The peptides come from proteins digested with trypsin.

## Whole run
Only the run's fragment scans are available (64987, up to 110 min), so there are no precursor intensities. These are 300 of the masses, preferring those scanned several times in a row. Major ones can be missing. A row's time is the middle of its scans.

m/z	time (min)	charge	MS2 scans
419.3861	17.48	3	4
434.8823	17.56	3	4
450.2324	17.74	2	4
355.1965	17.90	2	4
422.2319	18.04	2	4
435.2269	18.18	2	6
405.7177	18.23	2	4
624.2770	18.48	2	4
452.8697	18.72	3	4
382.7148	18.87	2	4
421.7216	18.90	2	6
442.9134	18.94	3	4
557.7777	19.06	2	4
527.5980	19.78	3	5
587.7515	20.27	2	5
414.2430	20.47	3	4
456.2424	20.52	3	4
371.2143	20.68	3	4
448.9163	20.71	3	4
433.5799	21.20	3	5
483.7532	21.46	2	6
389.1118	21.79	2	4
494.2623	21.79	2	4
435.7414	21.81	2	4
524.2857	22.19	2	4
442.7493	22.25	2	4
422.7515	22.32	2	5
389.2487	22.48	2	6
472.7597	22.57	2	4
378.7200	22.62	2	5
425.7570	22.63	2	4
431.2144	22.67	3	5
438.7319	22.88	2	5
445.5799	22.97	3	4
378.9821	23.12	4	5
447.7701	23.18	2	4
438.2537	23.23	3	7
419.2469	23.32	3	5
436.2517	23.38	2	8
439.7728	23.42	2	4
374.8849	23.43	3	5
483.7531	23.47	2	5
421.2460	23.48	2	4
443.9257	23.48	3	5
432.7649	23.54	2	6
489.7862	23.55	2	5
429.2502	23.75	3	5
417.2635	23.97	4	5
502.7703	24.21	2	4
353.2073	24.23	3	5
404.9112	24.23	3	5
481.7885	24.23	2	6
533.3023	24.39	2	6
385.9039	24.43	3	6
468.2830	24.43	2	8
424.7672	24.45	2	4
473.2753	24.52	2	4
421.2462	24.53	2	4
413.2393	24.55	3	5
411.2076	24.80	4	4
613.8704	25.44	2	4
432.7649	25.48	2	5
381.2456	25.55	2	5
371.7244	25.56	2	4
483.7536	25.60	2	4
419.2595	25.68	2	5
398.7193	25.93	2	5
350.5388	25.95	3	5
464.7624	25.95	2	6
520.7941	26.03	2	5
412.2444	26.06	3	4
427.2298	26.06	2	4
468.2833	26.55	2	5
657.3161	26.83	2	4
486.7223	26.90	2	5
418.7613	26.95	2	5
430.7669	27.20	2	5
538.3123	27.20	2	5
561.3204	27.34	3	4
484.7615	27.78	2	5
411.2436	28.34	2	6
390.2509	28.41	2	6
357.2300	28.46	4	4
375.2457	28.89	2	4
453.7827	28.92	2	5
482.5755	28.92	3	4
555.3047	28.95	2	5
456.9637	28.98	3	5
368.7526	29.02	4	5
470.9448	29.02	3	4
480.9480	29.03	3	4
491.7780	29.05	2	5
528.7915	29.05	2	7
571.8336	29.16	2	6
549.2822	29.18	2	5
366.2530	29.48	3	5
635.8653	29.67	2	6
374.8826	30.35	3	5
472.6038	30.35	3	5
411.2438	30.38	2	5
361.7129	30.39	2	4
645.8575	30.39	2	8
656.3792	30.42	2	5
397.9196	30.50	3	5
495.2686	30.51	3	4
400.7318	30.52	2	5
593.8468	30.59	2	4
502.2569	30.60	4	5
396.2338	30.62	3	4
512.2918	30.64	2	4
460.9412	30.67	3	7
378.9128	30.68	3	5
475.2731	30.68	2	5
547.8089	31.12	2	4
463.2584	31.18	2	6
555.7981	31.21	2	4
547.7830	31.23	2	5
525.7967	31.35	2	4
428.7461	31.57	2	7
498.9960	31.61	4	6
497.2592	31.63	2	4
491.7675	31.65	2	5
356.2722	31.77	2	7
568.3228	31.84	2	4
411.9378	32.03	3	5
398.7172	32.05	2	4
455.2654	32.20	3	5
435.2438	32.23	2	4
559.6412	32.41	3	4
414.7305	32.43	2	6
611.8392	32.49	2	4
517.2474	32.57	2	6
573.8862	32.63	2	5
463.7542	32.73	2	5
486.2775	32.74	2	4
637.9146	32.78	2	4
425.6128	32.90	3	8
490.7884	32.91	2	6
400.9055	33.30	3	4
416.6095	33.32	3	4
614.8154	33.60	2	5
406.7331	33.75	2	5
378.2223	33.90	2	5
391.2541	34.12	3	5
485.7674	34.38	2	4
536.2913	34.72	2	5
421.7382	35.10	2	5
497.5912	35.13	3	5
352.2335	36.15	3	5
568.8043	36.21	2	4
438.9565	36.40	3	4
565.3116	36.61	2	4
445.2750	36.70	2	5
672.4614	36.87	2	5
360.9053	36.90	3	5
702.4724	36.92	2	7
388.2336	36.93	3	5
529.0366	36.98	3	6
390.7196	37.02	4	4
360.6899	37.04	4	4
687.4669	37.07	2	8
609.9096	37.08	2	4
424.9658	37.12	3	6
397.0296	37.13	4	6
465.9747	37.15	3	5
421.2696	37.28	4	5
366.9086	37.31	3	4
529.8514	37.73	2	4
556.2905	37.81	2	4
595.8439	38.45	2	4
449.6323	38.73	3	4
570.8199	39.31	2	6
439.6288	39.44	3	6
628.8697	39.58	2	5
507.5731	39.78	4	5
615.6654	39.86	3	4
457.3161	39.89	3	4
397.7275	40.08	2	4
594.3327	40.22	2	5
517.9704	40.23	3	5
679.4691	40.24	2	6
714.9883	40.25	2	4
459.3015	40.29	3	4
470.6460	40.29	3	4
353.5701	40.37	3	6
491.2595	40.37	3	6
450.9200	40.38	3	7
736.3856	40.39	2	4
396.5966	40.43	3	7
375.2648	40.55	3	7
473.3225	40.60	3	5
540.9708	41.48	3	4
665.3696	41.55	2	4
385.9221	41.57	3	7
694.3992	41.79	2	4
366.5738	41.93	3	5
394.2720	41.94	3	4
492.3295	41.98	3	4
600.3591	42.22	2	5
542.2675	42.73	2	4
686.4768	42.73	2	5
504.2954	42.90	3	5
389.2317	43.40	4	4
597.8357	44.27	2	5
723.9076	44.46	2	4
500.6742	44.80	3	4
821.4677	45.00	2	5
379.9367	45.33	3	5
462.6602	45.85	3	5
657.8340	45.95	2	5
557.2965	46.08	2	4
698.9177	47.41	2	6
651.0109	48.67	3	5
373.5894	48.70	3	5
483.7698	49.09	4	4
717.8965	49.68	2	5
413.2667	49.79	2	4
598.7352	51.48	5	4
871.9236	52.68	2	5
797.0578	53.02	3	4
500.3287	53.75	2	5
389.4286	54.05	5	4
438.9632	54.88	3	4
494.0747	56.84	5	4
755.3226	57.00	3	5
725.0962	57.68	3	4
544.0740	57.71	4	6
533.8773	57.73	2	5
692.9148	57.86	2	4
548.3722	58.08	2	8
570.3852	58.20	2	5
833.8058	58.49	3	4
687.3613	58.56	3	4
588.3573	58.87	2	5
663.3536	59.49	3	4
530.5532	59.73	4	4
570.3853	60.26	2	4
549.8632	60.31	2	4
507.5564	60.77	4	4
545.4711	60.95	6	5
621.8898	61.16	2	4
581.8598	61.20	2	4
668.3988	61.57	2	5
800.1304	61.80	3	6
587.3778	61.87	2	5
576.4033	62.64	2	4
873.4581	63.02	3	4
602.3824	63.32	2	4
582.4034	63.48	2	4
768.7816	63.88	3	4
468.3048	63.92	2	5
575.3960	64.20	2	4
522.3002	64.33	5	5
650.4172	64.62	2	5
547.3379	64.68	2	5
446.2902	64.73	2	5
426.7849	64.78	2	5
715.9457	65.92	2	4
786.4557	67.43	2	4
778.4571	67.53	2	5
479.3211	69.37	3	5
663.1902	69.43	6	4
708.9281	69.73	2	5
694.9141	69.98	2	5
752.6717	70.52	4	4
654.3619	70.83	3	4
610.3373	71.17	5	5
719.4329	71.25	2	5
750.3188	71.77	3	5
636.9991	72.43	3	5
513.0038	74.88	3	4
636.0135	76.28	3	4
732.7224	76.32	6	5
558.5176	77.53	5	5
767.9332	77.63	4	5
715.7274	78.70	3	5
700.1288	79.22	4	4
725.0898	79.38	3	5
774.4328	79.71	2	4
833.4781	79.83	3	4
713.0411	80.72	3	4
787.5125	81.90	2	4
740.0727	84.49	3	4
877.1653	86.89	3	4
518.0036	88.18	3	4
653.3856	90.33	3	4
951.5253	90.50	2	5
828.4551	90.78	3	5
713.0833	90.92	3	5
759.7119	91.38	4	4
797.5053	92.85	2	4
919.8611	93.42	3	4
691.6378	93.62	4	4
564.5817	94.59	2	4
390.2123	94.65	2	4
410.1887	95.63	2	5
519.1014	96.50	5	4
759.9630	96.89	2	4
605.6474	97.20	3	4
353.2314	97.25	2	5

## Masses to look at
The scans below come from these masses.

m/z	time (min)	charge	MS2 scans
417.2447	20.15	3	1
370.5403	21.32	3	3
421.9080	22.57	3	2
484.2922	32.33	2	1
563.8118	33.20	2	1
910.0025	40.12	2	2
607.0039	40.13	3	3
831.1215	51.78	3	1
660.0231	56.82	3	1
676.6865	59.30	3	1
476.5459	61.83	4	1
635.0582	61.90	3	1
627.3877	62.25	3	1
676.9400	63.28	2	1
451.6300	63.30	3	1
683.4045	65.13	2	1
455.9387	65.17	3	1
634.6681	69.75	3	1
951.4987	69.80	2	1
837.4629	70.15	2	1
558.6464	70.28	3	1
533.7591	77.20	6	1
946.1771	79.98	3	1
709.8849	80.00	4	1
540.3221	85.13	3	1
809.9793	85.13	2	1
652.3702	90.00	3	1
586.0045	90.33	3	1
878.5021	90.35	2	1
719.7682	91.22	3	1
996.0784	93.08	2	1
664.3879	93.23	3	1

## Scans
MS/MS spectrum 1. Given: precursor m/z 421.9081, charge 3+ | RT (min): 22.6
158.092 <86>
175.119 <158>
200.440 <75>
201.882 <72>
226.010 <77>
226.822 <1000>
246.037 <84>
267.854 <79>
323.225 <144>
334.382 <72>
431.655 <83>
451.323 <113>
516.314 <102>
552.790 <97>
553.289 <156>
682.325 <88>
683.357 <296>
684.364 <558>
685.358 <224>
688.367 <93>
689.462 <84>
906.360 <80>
Shortlist: none found

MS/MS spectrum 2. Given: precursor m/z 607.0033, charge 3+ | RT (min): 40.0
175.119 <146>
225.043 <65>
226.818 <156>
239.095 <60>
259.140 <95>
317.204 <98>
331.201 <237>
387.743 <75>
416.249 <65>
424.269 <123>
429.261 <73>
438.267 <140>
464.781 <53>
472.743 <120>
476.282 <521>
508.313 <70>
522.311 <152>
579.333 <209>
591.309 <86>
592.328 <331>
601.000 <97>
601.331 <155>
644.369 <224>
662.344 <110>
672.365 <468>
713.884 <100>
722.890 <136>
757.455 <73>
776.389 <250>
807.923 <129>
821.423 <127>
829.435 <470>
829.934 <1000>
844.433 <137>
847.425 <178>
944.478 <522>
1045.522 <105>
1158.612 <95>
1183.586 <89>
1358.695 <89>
Shortlist: {"(+304.21)-RAEITPANADTVTR": "99%"}
Matched peaks:
y1: 175.119
y2-NH3: 259.140
b3 2+: 331.201
b4 2+: 387.743
b5-H2O 2+: 429.261
b5 2+: 438.267
y9 2+: 472.743
y4: 476.282
b7 2+: 522.311
b8 2+: 579.333
y5: 591.309
parent-H2O 3+: 601.000
parent-NH3 3+: 601.331
b3-NH3: 644.369
y6: 662.344
b10 2+: 672.365
b11-H2O 2+: 713.884
b11 2+: 722.890
b4-NH3: 757.455
y7: 776.389
y8: 847.425
y9: 944.478
y10: 1045.522
y11: 1158.612
y13: 1358.695

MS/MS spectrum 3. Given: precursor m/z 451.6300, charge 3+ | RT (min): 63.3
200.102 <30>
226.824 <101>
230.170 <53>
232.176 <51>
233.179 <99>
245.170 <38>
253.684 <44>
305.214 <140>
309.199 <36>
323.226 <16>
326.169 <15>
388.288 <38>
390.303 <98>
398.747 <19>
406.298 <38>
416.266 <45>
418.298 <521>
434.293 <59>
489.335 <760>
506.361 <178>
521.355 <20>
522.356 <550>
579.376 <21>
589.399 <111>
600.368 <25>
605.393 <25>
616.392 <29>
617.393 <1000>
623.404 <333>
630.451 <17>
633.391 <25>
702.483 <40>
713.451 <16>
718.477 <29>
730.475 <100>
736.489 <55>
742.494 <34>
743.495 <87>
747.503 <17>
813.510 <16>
Shortlist: {"(+304.21)-LAQLTAK(+304.21)": "99%"}
Matched peaks:
internal AQ: 200.102
whole tag: 305.214
a1: 390.303
b1: 418.298
y1-NH3: 434.293
b2: 489.335
y2: 522.356
a3: 589.399
b3-NH3: 600.368
y3-H2O: 605.393
b3: 617.393
y3: 623.404
a4: 702.483
b4-NH3: 713.451
y4-H2O: 718.477
b4: 730.475
y4: 736.489
b5-H2O: 813.510

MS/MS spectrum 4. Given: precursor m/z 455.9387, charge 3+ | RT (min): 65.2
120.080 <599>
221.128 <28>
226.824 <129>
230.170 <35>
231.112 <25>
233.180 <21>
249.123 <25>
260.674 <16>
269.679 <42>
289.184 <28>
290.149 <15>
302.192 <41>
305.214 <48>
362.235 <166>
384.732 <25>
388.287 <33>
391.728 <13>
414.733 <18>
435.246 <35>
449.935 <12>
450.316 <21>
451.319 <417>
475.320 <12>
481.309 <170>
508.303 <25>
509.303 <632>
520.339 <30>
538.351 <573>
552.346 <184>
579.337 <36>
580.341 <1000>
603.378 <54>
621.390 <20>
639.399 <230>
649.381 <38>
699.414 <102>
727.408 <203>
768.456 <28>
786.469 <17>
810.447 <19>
Shortlist: {"(+304.21)-GFAFTSK(+304.21)": "99%"}
Matched peaks:
immonium F: 120.080
internal FT-CO: 221.128
internal FT-H2O: 231.112
internal FT: 249.123
y2-H2O 2+: 260.674
y2 2+: 269.679
whole tag: 305.214
b1: 362.235
y4-H2O 2+: 384.732
parent-H2O 3+: 449.935
y1: 451.319
a2: 481.309
b2: 509.303
y2-H2O: 520.339
y2: 538.351
a3: 552.346
b3: 580.341
y3-H2O: 621.390
y3: 639.399
a4: 699.414
b4: 727.408
y4-H2O: 768.456
y4: 786.469
b5-H2O: 810.447

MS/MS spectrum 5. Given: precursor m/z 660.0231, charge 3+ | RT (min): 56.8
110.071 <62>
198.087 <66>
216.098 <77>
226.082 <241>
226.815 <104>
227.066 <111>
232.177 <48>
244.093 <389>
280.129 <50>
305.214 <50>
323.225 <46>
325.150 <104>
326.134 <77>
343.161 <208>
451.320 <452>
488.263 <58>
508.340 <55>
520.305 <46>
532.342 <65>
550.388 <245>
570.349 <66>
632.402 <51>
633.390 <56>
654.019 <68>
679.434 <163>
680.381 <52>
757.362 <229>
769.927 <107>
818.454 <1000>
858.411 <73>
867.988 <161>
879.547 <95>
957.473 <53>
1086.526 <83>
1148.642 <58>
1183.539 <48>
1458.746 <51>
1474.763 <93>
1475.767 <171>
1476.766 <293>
Shortlist: {"QDVPSFRPGDTVEVK(+304.21)": "99%"}
Matched peaks:
a2: 216.098
b2-H2O: 226.082
b2-NH3: 227.066
b2: 244.093
whole tag: 305.214
b3-H2O: 325.150
b3-NH3: 326.134
b3: 343.161
y1: 451.320
internal PSFR: 488.263
y2: 550.388
parent-H2O 3+: 654.019
y3: 679.434
y11 2+: 769.927
y12 2+: 818.454
y13 2+: 867.988
y5: 879.547
y8: 1148.642
b11-NH3: 1183.539

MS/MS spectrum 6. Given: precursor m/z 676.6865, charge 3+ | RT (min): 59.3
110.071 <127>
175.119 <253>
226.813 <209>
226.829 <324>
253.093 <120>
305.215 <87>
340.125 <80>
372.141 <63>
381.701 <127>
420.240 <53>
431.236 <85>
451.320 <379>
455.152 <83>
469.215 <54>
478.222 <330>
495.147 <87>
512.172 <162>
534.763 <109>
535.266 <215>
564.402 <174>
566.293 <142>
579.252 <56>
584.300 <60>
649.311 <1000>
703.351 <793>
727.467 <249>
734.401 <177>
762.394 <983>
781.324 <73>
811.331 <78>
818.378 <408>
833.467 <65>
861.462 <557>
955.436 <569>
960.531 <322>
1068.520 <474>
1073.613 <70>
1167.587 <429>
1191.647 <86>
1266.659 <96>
Shortlist: {"(+304.21)-DDNLVVLHDHYLDR": "99%"}
Matched peaks:
immonium H: 110.071
y1: 175.119
internal HD: 253.093
whole tag: 305.215
b1: 420.240
y7-H2O 2+: 469.215
y7 2+: 478.222
y8 2+: 534.763
b2: 535.266
y4: 566.293
y9 2+: 584.300
b3: 649.311
y5: 703.351
a4: 734.401
b4: 762.394
y6: 818.378
a5: 833.467
b5: 861.462
y7: 955.436
b6: 960.531
y8: 1068.520
b7: 1073.613
y9: 1167.587
y10: 1266.659

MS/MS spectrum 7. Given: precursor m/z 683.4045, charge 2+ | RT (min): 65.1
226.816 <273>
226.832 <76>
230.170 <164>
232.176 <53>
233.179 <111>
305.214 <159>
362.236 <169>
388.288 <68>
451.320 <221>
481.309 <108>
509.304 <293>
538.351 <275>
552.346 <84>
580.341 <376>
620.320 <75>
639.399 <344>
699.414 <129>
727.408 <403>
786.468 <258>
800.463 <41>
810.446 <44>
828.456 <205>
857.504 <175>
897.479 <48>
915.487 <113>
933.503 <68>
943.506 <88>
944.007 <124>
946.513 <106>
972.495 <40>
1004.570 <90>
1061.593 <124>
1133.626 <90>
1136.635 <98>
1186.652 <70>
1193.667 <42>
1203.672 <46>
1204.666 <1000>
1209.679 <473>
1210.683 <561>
The same neutral mass as scan 4, in a different charge state and at about the same time. Recurring here: scan 4's b1, b2, b3, b4, y1, y2, y3 and y4.
Shortlist: {"(+304.21)-GFAFTSK(+304.21)": "99%"}
Matched peaks:
whole tag: 305.214
b1: 362.236
y1: 451.320
a2: 481.309
b2: 509.304
y2: 538.351
a3: 552.346
b3: 580.341
y3: 639.399
a4: 699.414
b4: 727.408
y4: 786.468
a5: 800.463
b5-H2O: 810.446
b5: 828.456
y5: 857.504
b6-H2O: 897.479
b6: 915.487
y6: 1004.570

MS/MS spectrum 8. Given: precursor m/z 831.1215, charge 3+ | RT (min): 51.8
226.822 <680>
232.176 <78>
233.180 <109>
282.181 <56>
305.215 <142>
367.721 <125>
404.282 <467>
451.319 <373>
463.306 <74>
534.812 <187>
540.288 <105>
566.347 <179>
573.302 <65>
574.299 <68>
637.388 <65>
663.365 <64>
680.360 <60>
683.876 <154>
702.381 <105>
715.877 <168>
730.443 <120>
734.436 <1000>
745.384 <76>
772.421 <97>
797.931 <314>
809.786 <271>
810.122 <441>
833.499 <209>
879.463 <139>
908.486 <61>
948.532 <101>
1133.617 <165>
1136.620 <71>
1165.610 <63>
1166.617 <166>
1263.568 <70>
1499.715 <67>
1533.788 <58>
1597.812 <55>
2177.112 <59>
Shortlist: {"(+304.21)-SEK(+304.21)DSM(+15.99)GAIDVPADK(+304.21)": "99%"}
Matched peaks:
whole tag: 305.215
y4 2+: 367.721
y1: 451.319
b4 2+: 534.812
y2: 566.347
y3: 637.388
b7 2+: 680.360
b8 2+: 715.877
y4: 734.436
b9 2+: 772.421
parent-CH4SO 3+: 809.786
parent-CH4SO 3+ M+1: 810.122
y5: 833.499
b11 2+: 879.463
y6: 948.532

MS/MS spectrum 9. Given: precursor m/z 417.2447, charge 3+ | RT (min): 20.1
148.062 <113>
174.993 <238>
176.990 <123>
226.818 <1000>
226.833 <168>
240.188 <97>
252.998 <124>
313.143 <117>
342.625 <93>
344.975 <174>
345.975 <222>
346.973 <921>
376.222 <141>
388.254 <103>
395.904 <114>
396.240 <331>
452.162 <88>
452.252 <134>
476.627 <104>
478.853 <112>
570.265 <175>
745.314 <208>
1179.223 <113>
Shortlist: no confident match

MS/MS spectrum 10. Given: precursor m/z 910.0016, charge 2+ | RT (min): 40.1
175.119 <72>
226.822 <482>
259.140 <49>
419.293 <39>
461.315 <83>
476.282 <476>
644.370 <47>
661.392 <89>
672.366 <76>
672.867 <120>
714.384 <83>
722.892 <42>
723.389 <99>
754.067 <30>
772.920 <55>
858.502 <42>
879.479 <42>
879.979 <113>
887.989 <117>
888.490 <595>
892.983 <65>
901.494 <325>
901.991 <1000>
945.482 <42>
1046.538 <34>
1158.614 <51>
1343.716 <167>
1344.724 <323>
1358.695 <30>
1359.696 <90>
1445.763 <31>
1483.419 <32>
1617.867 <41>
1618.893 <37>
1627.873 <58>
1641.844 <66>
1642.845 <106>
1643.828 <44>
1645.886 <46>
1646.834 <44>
Same neutral mass as scan 2, at another charge and at about the same time. The peaks in common include that scan's b10 2+, b11 2+, y1, y4, y11 and y13.
Shortlist: {"(+304.21)-RAEITPANADTVTR": "90%"}
Matched peaks:
y1: 175.119
y2-NH3: 259.140
b1: 461.315
y4: 476.282
b3-NH3: 644.370
b3: 661.392
b10 2+: 672.366
b10 2+ M+1: 672.867
b11-NH3 2+: 714.384
b11 2+: 722.892
b5-NH3: 858.502
parent-NH3 2+: 901.494
y11: 1158.614
b10: 1343.716
y13: 1358.695
b13-NH3: 1627.873

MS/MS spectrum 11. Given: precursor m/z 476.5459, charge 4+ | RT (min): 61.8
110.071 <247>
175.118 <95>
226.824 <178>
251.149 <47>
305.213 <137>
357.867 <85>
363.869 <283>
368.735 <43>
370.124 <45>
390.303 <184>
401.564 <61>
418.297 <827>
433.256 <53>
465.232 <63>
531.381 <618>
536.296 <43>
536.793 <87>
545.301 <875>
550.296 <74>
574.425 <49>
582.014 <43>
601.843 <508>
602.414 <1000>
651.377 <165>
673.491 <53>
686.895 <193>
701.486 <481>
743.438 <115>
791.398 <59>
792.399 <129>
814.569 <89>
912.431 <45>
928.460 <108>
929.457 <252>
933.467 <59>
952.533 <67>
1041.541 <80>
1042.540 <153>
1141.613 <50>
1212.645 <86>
Shortlist: {"(+304.21)-IIAVIHSEK(+304.21)ER": "99%"}
Matched peaks:
immonium H: 110.071
y1: 175.118
internal IH: 251.149
whole tag: 305.213
y6 3+: 363.869
y3 2+: 368.735
a1: 390.303
y7 3+: 401.564
b1: 418.297
y4 2+: 433.256
b2: 531.381
y6-H2O 2+: 536.296
y6-NH3 2+: 536.793
y6 2+: 545.301
a3: 574.425
y7 2+: 601.843
b3: 602.414
y8 2+: 651.377
a4: 673.491
y9 2+: 686.895
b4: 701.486
y10 2+: 743.438
b5: 814.569
y5: 952.533

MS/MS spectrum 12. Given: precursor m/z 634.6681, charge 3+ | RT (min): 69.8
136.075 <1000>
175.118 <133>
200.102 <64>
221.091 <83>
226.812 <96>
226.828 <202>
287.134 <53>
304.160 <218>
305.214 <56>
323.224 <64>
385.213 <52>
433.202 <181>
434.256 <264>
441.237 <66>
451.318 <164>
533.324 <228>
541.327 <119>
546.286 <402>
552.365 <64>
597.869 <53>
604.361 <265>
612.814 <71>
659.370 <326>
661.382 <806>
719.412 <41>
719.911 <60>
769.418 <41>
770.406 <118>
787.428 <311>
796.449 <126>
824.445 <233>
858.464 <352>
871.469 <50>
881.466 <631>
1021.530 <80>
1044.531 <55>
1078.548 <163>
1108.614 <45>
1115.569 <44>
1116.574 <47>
Shortlist: {"(+304.21)-EVAGYGYAQIIEER": "99%"}
Matched peaks:
immonium Y: 136.075
y1: 175.118
internal AQ: 200.102
internal GY: 221.091
y2-NH3: 287.134
y2: 304.160
whole tag: 305.214
y6-H2O 2+: 385.213
y3: 433.202
b1: 434.256
b2: 533.324
y4: 546.286
b3: 604.361
y5: 659.370
b4: 661.382
y6-H2O: 769.418
y6-NH3: 770.406
y6: 787.428
a5: 796.449
b5: 824.445
y7: 858.464
b6: 881.466
y8: 1021.530
b7: 1044.531
y9: 1078.548
b8: 1115.569
b8 M+1: 1116.574

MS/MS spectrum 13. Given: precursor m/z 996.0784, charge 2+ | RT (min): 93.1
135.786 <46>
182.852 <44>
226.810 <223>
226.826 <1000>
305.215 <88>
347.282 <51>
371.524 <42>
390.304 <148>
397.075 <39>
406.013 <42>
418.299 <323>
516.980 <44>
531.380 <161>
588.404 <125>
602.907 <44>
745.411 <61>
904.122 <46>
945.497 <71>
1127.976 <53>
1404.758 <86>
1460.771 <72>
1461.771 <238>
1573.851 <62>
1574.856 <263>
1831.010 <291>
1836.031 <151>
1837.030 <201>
Shortlist: {"(+304.21)-ILGPFTLAEVTEQLR": "90%"}
Matched peaks:
whole tag: 305.215
a1: 390.304
b1: 418.299
b2: 531.380
b3: 588.404
y6: 745.411
y8: 945.497
y13: 1460.771
y14: 1573.851

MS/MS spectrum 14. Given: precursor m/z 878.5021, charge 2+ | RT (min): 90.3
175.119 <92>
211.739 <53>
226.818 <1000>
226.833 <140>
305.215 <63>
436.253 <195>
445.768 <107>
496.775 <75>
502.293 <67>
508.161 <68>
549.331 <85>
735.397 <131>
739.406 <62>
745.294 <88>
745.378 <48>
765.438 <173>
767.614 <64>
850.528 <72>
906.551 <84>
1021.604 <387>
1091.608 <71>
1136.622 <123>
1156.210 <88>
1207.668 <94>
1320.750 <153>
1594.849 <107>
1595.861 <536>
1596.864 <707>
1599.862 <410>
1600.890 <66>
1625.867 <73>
Shortlist: {"(+304.21)-MLADSGIVYTLLR": "99%"}
Matched peaks:
y1: 175.119
whole tag: 305.215
b1: 436.253
y9-H2O 2+: 502.293
b2: 549.331
b4: 735.397
y9: 1021.604
b8: 1091.608
y10: 1136.622
y11: 1207.668
y12: 1320.750

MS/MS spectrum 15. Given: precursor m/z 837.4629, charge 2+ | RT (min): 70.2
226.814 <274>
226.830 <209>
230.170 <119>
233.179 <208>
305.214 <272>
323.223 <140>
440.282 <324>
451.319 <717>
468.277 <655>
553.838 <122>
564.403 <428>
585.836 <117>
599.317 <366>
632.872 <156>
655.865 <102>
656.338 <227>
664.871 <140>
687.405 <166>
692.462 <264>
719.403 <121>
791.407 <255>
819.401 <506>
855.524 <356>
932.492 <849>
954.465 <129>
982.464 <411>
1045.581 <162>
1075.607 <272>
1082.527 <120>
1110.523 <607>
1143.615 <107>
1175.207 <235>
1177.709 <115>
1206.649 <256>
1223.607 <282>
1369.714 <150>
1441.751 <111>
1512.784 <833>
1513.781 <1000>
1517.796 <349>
Shortlist: {"(+304.21)-YMGYYQLK(+304.21)": "99%"}
Matched peaks:
whole tag: 305.214
a1: 440.282
y1: 451.319
b1: 468.277
y2: 564.403
b2: 599.317
b3: 656.338
y3: 692.462
a4: 791.407
b4: 819.401
y4: 855.524
a5: 954.465
b5: 982.464
y6: 1075.607
a6: 1082.527
b6: 1110.523
y7: 1206.649
b7: 1223.607

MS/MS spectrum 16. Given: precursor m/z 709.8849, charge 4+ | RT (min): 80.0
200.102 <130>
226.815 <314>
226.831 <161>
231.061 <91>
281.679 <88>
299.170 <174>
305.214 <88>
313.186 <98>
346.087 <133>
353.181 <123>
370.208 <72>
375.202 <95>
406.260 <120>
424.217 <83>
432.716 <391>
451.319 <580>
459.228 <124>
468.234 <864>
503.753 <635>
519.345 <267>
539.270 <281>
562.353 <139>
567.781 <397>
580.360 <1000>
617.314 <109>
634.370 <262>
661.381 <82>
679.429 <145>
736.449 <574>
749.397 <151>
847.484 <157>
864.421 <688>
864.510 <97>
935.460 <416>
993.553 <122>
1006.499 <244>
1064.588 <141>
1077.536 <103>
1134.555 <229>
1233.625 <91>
Shortlist: {"(+304.21)-TLDDDAAAGVVAQLQAEQGVEK(+304.21)": "99%"}
Matched peaks:
internal AQ: 200.102
internal DD: 231.061
y2-H2O 2+: 281.679
internal VAQ: 299.170
whole tag: 305.214
internal AQL: 313.186
internal DDD: 346.087
internal QLQ: 370.208
b1: 406.260
y1: 451.319
b2: 519.345
y2-H2O: 562.353
y2: 580.360
b3: 634.370
y3: 679.429
y4: 736.449
b4: 749.397
y5-NH3: 847.484
b5: 864.421
y5: 864.510
b6: 935.460
y6: 993.553
b7: 1006.499
y7: 1064.588
b8: 1077.536
b9: 1134.555
b10: 1233.625

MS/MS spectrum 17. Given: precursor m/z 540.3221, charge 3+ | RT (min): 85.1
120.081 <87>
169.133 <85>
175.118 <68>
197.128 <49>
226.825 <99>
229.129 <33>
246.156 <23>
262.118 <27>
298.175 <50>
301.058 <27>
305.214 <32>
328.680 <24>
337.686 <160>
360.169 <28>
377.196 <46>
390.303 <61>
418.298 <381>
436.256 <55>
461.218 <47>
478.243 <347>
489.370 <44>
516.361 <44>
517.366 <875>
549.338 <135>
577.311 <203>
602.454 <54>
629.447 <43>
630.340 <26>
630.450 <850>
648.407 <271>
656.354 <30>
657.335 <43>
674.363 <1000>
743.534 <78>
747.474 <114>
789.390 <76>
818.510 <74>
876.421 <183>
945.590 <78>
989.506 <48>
Shortlist: {"(+304.21)-LVLLSDPVTMAR": "99%"}
Matched peaks:
internal PV-CO: 169.133
y1: 175.118
internal PV: 197.128
y2-NH3: 229.129
y2: 246.156
internal PVT: 298.175
whole tag: 305.214
y6-H2O 2+: 328.680
y6 2+: 337.686
y3-NH3: 360.169
y3: 377.196
a1: 390.303
b1: 418.298
y4-NH3: 461.218
y4: 478.243
a2: 489.370
b2: 517.366
y5: 577.311
a3: 602.454
b3: 630.450
y6-H2O: 656.354
y6-NH3: 657.335
y6: 674.363
b4: 743.534
y7: 789.390
y8: 876.421
b6: 945.590
y9: 989.506

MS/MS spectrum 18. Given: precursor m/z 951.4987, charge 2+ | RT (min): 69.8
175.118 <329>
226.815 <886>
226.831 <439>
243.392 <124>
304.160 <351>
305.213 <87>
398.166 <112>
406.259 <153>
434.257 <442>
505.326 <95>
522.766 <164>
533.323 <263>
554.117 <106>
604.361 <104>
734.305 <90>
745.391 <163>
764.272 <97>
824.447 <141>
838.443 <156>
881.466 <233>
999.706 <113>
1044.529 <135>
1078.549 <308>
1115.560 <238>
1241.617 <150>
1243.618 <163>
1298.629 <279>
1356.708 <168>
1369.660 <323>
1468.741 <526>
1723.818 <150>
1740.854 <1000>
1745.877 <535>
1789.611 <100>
The same neutral mass as scan 12, at another charge and at about the same time. The peaks in common include scan 12's b3, b5, b6, b7, b8, y1, y2 and y9.
Shortlist: {"(+304.21)-EVAGYGYAQIIEER": "99%"}
Matched peaks:
y1: 175.118
y2: 304.160
whole tag: 305.213
a1: 406.259
b1: 434.257
a2: 505.326
b2: 533.323
b3: 604.361
b5: 824.447
b6: 881.466
b7: 1044.529
y9: 1078.549
b8: 1115.560
y10: 1241.617
b9: 1243.618
y11: 1298.629
b10: 1356.708
y12: 1369.660
y13: 1468.741

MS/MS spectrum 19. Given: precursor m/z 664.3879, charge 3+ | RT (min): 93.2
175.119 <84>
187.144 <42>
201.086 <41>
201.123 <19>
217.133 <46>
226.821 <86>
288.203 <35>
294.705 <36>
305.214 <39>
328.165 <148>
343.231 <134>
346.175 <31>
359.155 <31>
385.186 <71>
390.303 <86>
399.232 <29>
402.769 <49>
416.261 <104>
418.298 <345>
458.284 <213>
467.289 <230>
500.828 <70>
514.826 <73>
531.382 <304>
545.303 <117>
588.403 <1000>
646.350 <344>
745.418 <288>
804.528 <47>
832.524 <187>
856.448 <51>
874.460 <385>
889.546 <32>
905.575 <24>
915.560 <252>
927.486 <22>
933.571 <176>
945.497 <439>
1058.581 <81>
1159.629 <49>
The same neutral mass as scan 13, in a different charge state and at about the same time. The peaks in common include that scan's b1, b2, b3, y6 and y8.
Shortlist: {"(+304.21)-ILGPFTLAEVTEQLR": "99%"}
Matched peaks:
y1: 175.119
internal AE: 201.086
internal VT: 201.123
y2: 288.203
whole tag: 305.214
internal PFT-H2O: 328.165
internal PFT: 346.175
internal TEQ: 359.155
a1: 390.303
y3-NH3: 399.232
y3: 416.261
b1: 418.298
b2: 531.382
y4: 545.303
b3: 588.403
y5: 646.350
y6: 745.418
a5: 804.528
b5: 832.524
y7-H2O: 856.448
y7: 874.460
a6: 905.575
b6-H2O: 915.560
y8-H2O: 927.486
b6: 933.571
y8: 945.497
y9: 1058.581
y10: 1159.629

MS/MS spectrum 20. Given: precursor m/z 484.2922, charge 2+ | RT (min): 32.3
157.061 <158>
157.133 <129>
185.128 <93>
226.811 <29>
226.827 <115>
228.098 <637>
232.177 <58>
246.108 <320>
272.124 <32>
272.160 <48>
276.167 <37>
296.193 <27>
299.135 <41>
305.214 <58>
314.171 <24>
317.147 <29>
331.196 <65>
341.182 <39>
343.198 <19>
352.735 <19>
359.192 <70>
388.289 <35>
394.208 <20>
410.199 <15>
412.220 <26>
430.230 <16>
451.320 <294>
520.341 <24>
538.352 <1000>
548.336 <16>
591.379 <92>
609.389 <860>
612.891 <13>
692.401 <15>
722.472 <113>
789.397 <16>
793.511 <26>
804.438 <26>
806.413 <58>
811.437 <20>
Shortlist: {"SSALASK(+304.21)": "99%"}
Matched peaks:
b2-H2O: 157.061
internal AL-CO: 157.133
internal AL: 185.128
b3-H2O: 228.098
b3: 246.108
internal SAL: 272.160
whole tag: 305.214
a4: 331.196
b4-H2O: 341.182
internal SALA: 343.198
y4-H2O 2+: 352.735
b4: 359.192
b5-H2O: 412.220
b5: 430.230
y1: 451.320
y2-H2O: 520.341
y2: 538.352
y3-H2O: 591.379
y3: 609.389
y4: 722.472
y5: 793.511

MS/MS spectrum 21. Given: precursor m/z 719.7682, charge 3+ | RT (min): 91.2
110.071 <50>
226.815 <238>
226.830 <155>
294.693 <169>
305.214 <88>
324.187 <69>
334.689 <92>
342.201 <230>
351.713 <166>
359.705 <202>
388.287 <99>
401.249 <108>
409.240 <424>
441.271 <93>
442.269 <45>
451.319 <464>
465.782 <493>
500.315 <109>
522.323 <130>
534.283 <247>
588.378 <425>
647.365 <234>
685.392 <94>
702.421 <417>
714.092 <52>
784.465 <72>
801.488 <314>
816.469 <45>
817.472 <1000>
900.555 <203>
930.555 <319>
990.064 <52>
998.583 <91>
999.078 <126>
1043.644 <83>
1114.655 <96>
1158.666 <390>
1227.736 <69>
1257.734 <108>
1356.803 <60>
Shortlist: {"(+304.21)-NDIAVLLDVVVNHK(+304.21)": "99%"}
Matched peaks:
immonium H: 110.071
y2 2+: 294.693
whole tag: 305.214
internal LLD: 342.201
y3 2+: 351.713
y4 2+: 401.249
internal VLLD: 441.271
y5-NH3 2+: 442.269
y1: 451.319
y6 2+: 500.315
b2: 534.283
y2: 588.378
b3: 647.365
y3-NH3: 685.392
y3: 702.421
parent-NH3 3+: 714.092
y4-NH3: 784.465
y4: 801.488
b5: 817.472
y5: 900.555
b6: 930.555
b7: 1043.644
y7: 1114.655
b8: 1158.666
y8: 1227.736
b9: 1257.734
b10: 1356.803

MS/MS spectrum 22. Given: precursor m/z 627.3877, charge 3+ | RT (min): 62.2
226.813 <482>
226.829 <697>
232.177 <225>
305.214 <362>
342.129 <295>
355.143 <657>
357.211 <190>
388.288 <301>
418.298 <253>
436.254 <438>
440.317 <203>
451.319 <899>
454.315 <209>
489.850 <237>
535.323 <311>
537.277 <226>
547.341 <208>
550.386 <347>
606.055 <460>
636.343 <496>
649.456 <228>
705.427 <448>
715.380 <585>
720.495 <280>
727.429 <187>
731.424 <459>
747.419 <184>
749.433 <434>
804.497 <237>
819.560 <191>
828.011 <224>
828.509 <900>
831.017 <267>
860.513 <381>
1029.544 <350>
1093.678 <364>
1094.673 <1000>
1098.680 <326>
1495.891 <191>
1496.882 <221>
Shortlist: {"(+304.21)-K(+304.21)GIVM(+15.99)FEK(+304.21)": "90%"}
Matched peaks:
whole tag: 305.214
y1: 451.319
b3 2+: 454.315
parent-CH4SO 3+: 606.055
y3: 727.429

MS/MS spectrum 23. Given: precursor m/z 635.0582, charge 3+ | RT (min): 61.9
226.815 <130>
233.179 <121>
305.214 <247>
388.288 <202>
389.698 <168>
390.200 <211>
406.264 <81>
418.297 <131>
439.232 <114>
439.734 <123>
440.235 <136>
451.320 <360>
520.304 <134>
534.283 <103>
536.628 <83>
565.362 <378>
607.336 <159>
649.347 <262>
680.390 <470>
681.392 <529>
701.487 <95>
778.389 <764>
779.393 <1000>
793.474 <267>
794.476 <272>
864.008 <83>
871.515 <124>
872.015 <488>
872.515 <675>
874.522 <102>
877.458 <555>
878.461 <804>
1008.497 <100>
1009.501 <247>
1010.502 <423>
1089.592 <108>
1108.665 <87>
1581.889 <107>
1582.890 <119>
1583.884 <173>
Shortlist: {"(+304.21)-IIAVIHSEK(+304.21)ER": "90%"}
Matched peaks:
whole tag: 305.214
b1: 418.297
b4: 701.487
y6: 1089.592
Further peaks fit a co-eluting peptide: (+304.21)-TNEEVMVIDNK(+304.21) (3+, m/z 634.02): y1 451.320, b2 520.304, y2 565.362, b3 649.347, y3 680.390, b4 778.389, y4 793.474, b5 877.458, b6 1008.497

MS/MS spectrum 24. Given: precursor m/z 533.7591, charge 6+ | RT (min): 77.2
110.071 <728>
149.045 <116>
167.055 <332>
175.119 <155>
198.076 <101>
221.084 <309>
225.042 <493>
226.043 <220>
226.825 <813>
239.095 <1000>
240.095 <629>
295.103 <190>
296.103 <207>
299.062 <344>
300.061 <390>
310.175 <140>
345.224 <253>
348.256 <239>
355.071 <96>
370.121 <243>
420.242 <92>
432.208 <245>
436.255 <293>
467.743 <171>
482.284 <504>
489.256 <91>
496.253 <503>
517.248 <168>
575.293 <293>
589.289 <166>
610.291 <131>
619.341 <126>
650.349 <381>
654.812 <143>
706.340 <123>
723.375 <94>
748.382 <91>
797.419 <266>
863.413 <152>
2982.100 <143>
Shortlist: {"(+304.21)-MVDFHGWMMPLHYGSQIDEHHAVR": "65%", "(+304.21)-MVDFHGWMMPLHYGSQLDEHHAVR": "35%"}
Matched peaks under the best match:
immonium H: 110.071
y1: 175.119
y5 2+: 310.175
y3: 345.224
y7 2+: 432.208
b1: 436.255
b5 2+: 467.743
y4: 482.284
b6 2+: 496.253
b7 2+: 589.289
y5: 619.341
b3: 650.349
b8 2+: 654.812
y12 2+: 706.340
y6: 748.382
b4: 797.419
y7: 863.413

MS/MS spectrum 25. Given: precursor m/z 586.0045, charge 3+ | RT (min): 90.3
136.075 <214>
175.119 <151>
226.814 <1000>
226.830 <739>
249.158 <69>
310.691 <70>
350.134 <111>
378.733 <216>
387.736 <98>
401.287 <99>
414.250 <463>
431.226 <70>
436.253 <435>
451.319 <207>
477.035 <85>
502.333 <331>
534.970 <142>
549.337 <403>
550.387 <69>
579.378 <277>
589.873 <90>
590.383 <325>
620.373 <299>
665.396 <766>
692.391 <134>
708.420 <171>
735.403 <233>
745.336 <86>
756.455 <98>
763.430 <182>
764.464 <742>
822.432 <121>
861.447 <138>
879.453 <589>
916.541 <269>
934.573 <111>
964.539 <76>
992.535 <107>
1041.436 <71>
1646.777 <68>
Same neutral mass as scan 14, at another charge and at about the same time. Recurring here: that scan's b1, b2, b4 and y1.
Shortlist: {"(+304.21)-MLADSGIVYTLLR": "99%"}
Matched peaks:
immonium Y: 136.075
y1: 175.119
y3: 401.287
b1: 436.253
y4: 502.333
b2: 549.337
b3: 620.373
y5: 665.396
b4: 735.403
y6: 764.464
b5: 822.432
b6-H2O: 861.447
b6: 879.453
y8: 934.573
a7: 964.539
b7: 992.535

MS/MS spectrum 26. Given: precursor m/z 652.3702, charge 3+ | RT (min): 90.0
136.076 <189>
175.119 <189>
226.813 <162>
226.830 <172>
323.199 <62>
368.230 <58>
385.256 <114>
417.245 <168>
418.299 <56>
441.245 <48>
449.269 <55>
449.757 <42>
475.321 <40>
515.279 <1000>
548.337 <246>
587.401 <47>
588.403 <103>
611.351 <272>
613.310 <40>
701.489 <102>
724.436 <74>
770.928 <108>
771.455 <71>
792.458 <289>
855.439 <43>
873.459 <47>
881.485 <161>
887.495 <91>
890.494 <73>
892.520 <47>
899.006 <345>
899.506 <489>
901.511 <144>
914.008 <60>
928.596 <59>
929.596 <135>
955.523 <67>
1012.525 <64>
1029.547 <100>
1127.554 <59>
Shortlist: {"(+304.21)-GSVPFYLYLPEPIR": "99%"}
Matched peaks:
immonium Y: 136.076
y1: 175.119
y3-NH3: 368.230
y3: 385.256
b2: 449.269
b3: 548.337
y5: 611.351
y6: 724.436
b5: 792.458
y7: 887.495
b6: 955.523

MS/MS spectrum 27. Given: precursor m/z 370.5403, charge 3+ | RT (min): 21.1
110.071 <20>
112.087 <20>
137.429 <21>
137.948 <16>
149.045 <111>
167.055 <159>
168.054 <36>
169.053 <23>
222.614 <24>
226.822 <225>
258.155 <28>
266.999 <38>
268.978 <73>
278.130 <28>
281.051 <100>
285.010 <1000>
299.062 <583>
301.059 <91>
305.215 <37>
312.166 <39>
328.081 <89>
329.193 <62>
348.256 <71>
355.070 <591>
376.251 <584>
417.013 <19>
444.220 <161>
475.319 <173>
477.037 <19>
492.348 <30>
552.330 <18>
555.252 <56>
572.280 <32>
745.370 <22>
Shortlist: no confident match

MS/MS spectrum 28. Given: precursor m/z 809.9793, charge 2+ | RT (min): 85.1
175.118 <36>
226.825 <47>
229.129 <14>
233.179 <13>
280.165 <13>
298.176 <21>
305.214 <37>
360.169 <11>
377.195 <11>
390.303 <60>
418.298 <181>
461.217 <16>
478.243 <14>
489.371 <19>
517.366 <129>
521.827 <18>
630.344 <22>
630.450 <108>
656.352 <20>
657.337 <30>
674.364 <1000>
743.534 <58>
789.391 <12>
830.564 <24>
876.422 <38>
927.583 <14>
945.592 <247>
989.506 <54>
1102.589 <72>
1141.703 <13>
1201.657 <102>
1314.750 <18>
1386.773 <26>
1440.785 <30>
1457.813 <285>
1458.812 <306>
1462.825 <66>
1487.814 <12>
The same neutral mass as scan 17, at another charge and at about the same time. Recurring here: scan 17's b6, y1, y3, y4, y6, y7, y8 and y9.
Shortlist: {"(+304.21)-LVLLSDPVTMAR": "99%"}
Matched peaks:
y1: 175.118
y2-NH3: 229.129
internal PVT-H2O: 280.165
internal PVT: 298.176
whole tag: 305.214
y3-NH3: 360.169
y3: 377.195
a1: 390.303
b1: 418.298
y4-NH3: 461.217
y4: 478.243
a2: 489.371
b2: 517.366
b3: 630.450
y6-H2O: 656.352
y6-NH3: 657.337
y6: 674.364
b4: 743.534
y7: 789.391
b5: 830.564
y8: 876.422
b6-H2O: 927.583
b6: 945.592
y9: 989.506
y10: 1102.589
b8: 1141.703
y11: 1201.657

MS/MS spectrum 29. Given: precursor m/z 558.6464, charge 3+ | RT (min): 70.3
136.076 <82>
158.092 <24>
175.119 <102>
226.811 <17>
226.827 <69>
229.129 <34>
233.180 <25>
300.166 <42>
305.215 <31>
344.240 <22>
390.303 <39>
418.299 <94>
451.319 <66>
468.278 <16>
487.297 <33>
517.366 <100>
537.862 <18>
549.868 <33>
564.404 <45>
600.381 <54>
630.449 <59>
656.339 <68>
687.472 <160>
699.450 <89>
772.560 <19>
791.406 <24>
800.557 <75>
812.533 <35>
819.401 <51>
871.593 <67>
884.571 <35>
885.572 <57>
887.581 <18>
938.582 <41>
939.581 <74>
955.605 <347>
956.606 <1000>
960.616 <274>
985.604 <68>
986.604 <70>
Same neutral mass as scan 15, at another charge and at about the same time. Shared peaks include that scan's b1, b3, b4, y1 and y2.
Shortlist: {"(+304.21)-YMGYYQLK(+304.21)": "90%"}
Matched peaks:
immonium Y: 136.076
whole tag: 305.215
y1: 451.319
b1: 468.278
y2: 564.404
b3: 656.339
a4: 791.406
b4: 819.401
Further peaks fit a co-eluting peptide: (+304.21)-LVIGIAAR (2+, m/z 558.87): y1 175.119, y5 487.297, b2 517.366, y6 600.381, b3 630.449, b4 687.472, y7 699.450, b5 800.557, b6 871.593

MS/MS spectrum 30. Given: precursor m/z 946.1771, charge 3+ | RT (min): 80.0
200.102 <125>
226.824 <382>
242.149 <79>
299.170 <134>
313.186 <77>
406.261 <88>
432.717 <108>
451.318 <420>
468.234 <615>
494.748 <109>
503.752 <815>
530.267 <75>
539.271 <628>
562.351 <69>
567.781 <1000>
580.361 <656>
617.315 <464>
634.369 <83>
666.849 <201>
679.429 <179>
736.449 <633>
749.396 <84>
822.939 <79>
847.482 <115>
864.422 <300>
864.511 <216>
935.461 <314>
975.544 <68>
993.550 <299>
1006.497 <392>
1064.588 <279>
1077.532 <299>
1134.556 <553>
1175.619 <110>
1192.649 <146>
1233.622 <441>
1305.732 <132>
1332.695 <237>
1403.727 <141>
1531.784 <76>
Same neutral mass as scan 16, in a different charge state and at about the same time. Recurring here: that scan's b10, y1, y2, y3, y4, y5, y6 and y7.
Shortlist: {"(+304.21)-TLDDDAAAGVVAQLQAEQGVEK(+304.21)": "99%"}
Matched peaks:
internal AQ: 200.102
internal QL: 242.149
internal VAQ: 299.170
internal AQL: 313.186
b1: 406.261
y1: 451.318
y2-H2O: 562.351
y2: 580.361
b3: 634.369
y3: 679.429
y4: 736.449
b4: 749.396
y5-NH3: 847.482
b5: 864.422
y5: 864.511
b6: 935.461
y6-H2O: 975.544
y6: 993.550
b7: 1006.497
y7: 1064.588
b8: 1077.532
b9: 1134.556
y8-NH3: 1175.619
y8: 1192.649
b10: 1233.622
y9: 1305.732
b11: 1332.695
b12: 1403.727
b13: 1531.784

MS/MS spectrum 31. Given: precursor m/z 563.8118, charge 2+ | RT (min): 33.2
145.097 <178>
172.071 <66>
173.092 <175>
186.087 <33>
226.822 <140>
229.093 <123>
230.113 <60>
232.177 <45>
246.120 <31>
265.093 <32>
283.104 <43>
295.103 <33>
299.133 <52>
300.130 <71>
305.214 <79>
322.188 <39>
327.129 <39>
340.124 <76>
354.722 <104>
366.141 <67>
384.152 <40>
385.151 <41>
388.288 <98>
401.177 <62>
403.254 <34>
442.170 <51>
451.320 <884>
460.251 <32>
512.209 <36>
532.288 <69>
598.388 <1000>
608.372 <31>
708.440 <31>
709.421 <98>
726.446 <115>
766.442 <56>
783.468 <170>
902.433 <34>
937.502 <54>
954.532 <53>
Shortlist: {"TAGNGQFK(+304.21)": "99%"}
Matched peaks:
a2: 145.097
internal GN: 172.071
b2: 173.092
internal GQ: 186.087
internal GNG: 229.093
b3: 230.113
internal NGQ: 300.130
whole tag: 305.214
b4-NH3: 327.129
b5-NH3: 384.152
b5: 401.177
y1: 451.320
b6-NH3: 512.209
y2: 598.388
y3-H2O: 708.440
y3-NH3: 709.421
y3: 726.446
y4-NH3: 766.442
y4: 783.468
y6-NH3: 937.502
y6: 954.532

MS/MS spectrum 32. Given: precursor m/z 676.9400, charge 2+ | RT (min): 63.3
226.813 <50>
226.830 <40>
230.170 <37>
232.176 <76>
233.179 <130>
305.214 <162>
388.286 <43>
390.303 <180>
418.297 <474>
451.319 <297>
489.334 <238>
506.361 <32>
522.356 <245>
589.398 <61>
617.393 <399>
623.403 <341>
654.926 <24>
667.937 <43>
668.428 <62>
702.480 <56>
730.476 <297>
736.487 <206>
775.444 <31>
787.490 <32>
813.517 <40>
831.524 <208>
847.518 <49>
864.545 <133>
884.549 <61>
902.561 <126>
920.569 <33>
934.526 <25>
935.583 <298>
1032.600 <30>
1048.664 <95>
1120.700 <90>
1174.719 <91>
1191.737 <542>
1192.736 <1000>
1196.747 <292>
The same neutral mass as scan 3, at another charge and at about the same time. The peaks in common include scan 3's b1, b2, b3, b4, y2, y3 and y4.
Shortlist: {"(+304.21)-LAQLTAK(+304.21)": "99%"}
Matched peaks:
whole tag: 305.214
a1: 390.303
b1: 418.297
y1: 451.319
b2: 489.334
y2: 522.356
a3: 589.398
b3: 617.393
y3: 623.403
parent-H2O 2+: 667.937
parent-NH3 2+: 668.428
a4: 702.480
b4: 730.476
y4: 736.487
b5-H2O: 813.517
b5: 831.524
y5-NH3: 847.518
y5: 864.545
b6-H2O: 884.549
b6: 902.561
y6: 935.583

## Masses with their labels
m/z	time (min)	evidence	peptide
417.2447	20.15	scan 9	unknown
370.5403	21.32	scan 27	unknown
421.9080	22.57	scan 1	unknown
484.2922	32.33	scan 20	SSALASK(+304.21)
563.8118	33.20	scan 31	TAGNGQFK(+304.21)
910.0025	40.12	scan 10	(+304.21)-RAEITPANADTVTR
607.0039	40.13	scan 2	(+304.21)-RAEITPANADTVTR
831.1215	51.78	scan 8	(+304.21)-SEK(+304.21)DSM(+15.99)GAIDVPADK(+304.21)
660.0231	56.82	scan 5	QDVPSFRPGDTVEVK(+304.21)
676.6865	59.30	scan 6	(+304.21)-DDNLVVLHDHYLDR
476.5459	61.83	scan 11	(+304.21)-IIAVIHSEK(+304.21)ER
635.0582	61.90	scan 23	(+304.21)-IIAVIHSEK(+304.21)ER
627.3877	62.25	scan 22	(+304.21)-K(+304.21)GIVM(+15.99)FEK(+304.21)
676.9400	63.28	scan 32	(+304.21)-LAQLTAK(+304.21)
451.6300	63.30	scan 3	(+304.21)-LAQLTAK(+304.21)
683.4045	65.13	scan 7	(+304.21)-GFAFTSK(+304.21)
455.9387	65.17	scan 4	(+304.21)-GFAFTSK(+304.21)
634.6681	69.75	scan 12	(+304.21)-EVAGYGYAQIIEER
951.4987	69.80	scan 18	(+304.21)-EVAGYGYAQIIEER
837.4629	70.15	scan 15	(+304.21)-YMGYYQLK(+304.21)
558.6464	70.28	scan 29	(+304.21)-YMGYYQLK(+304.21)
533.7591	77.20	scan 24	(+304.21)-MVDFHGWMMPLHYGSQIDEHHAVR (I or L uncertain)
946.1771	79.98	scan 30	(+304.21)-TLDDDAAAGVVAQLQAEQGVEK(+304.21)
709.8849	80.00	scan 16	(+304.21)-TLDDDAAAGVVAQLQAEQGVEK(+304.21)
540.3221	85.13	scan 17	(+304.21)-LVLLSDPVTMAR
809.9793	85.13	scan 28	(+304.21)-LVLLSDPVTMAR
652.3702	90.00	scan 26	(+304.21)-GSVPFYLYLPEPIR
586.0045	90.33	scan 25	(+304.21)-MLADSGIVYTLLR
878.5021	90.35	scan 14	(+304.21)-MLADSGIVYTLLR
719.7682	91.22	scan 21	(+304.21)-NDIAVLLDVVVNHK(+304.21)
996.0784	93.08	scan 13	(+304.21)-ILGPFTLAEVTEQLR
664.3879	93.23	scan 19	(+304.21)-ILGPFTLAEVTEQLR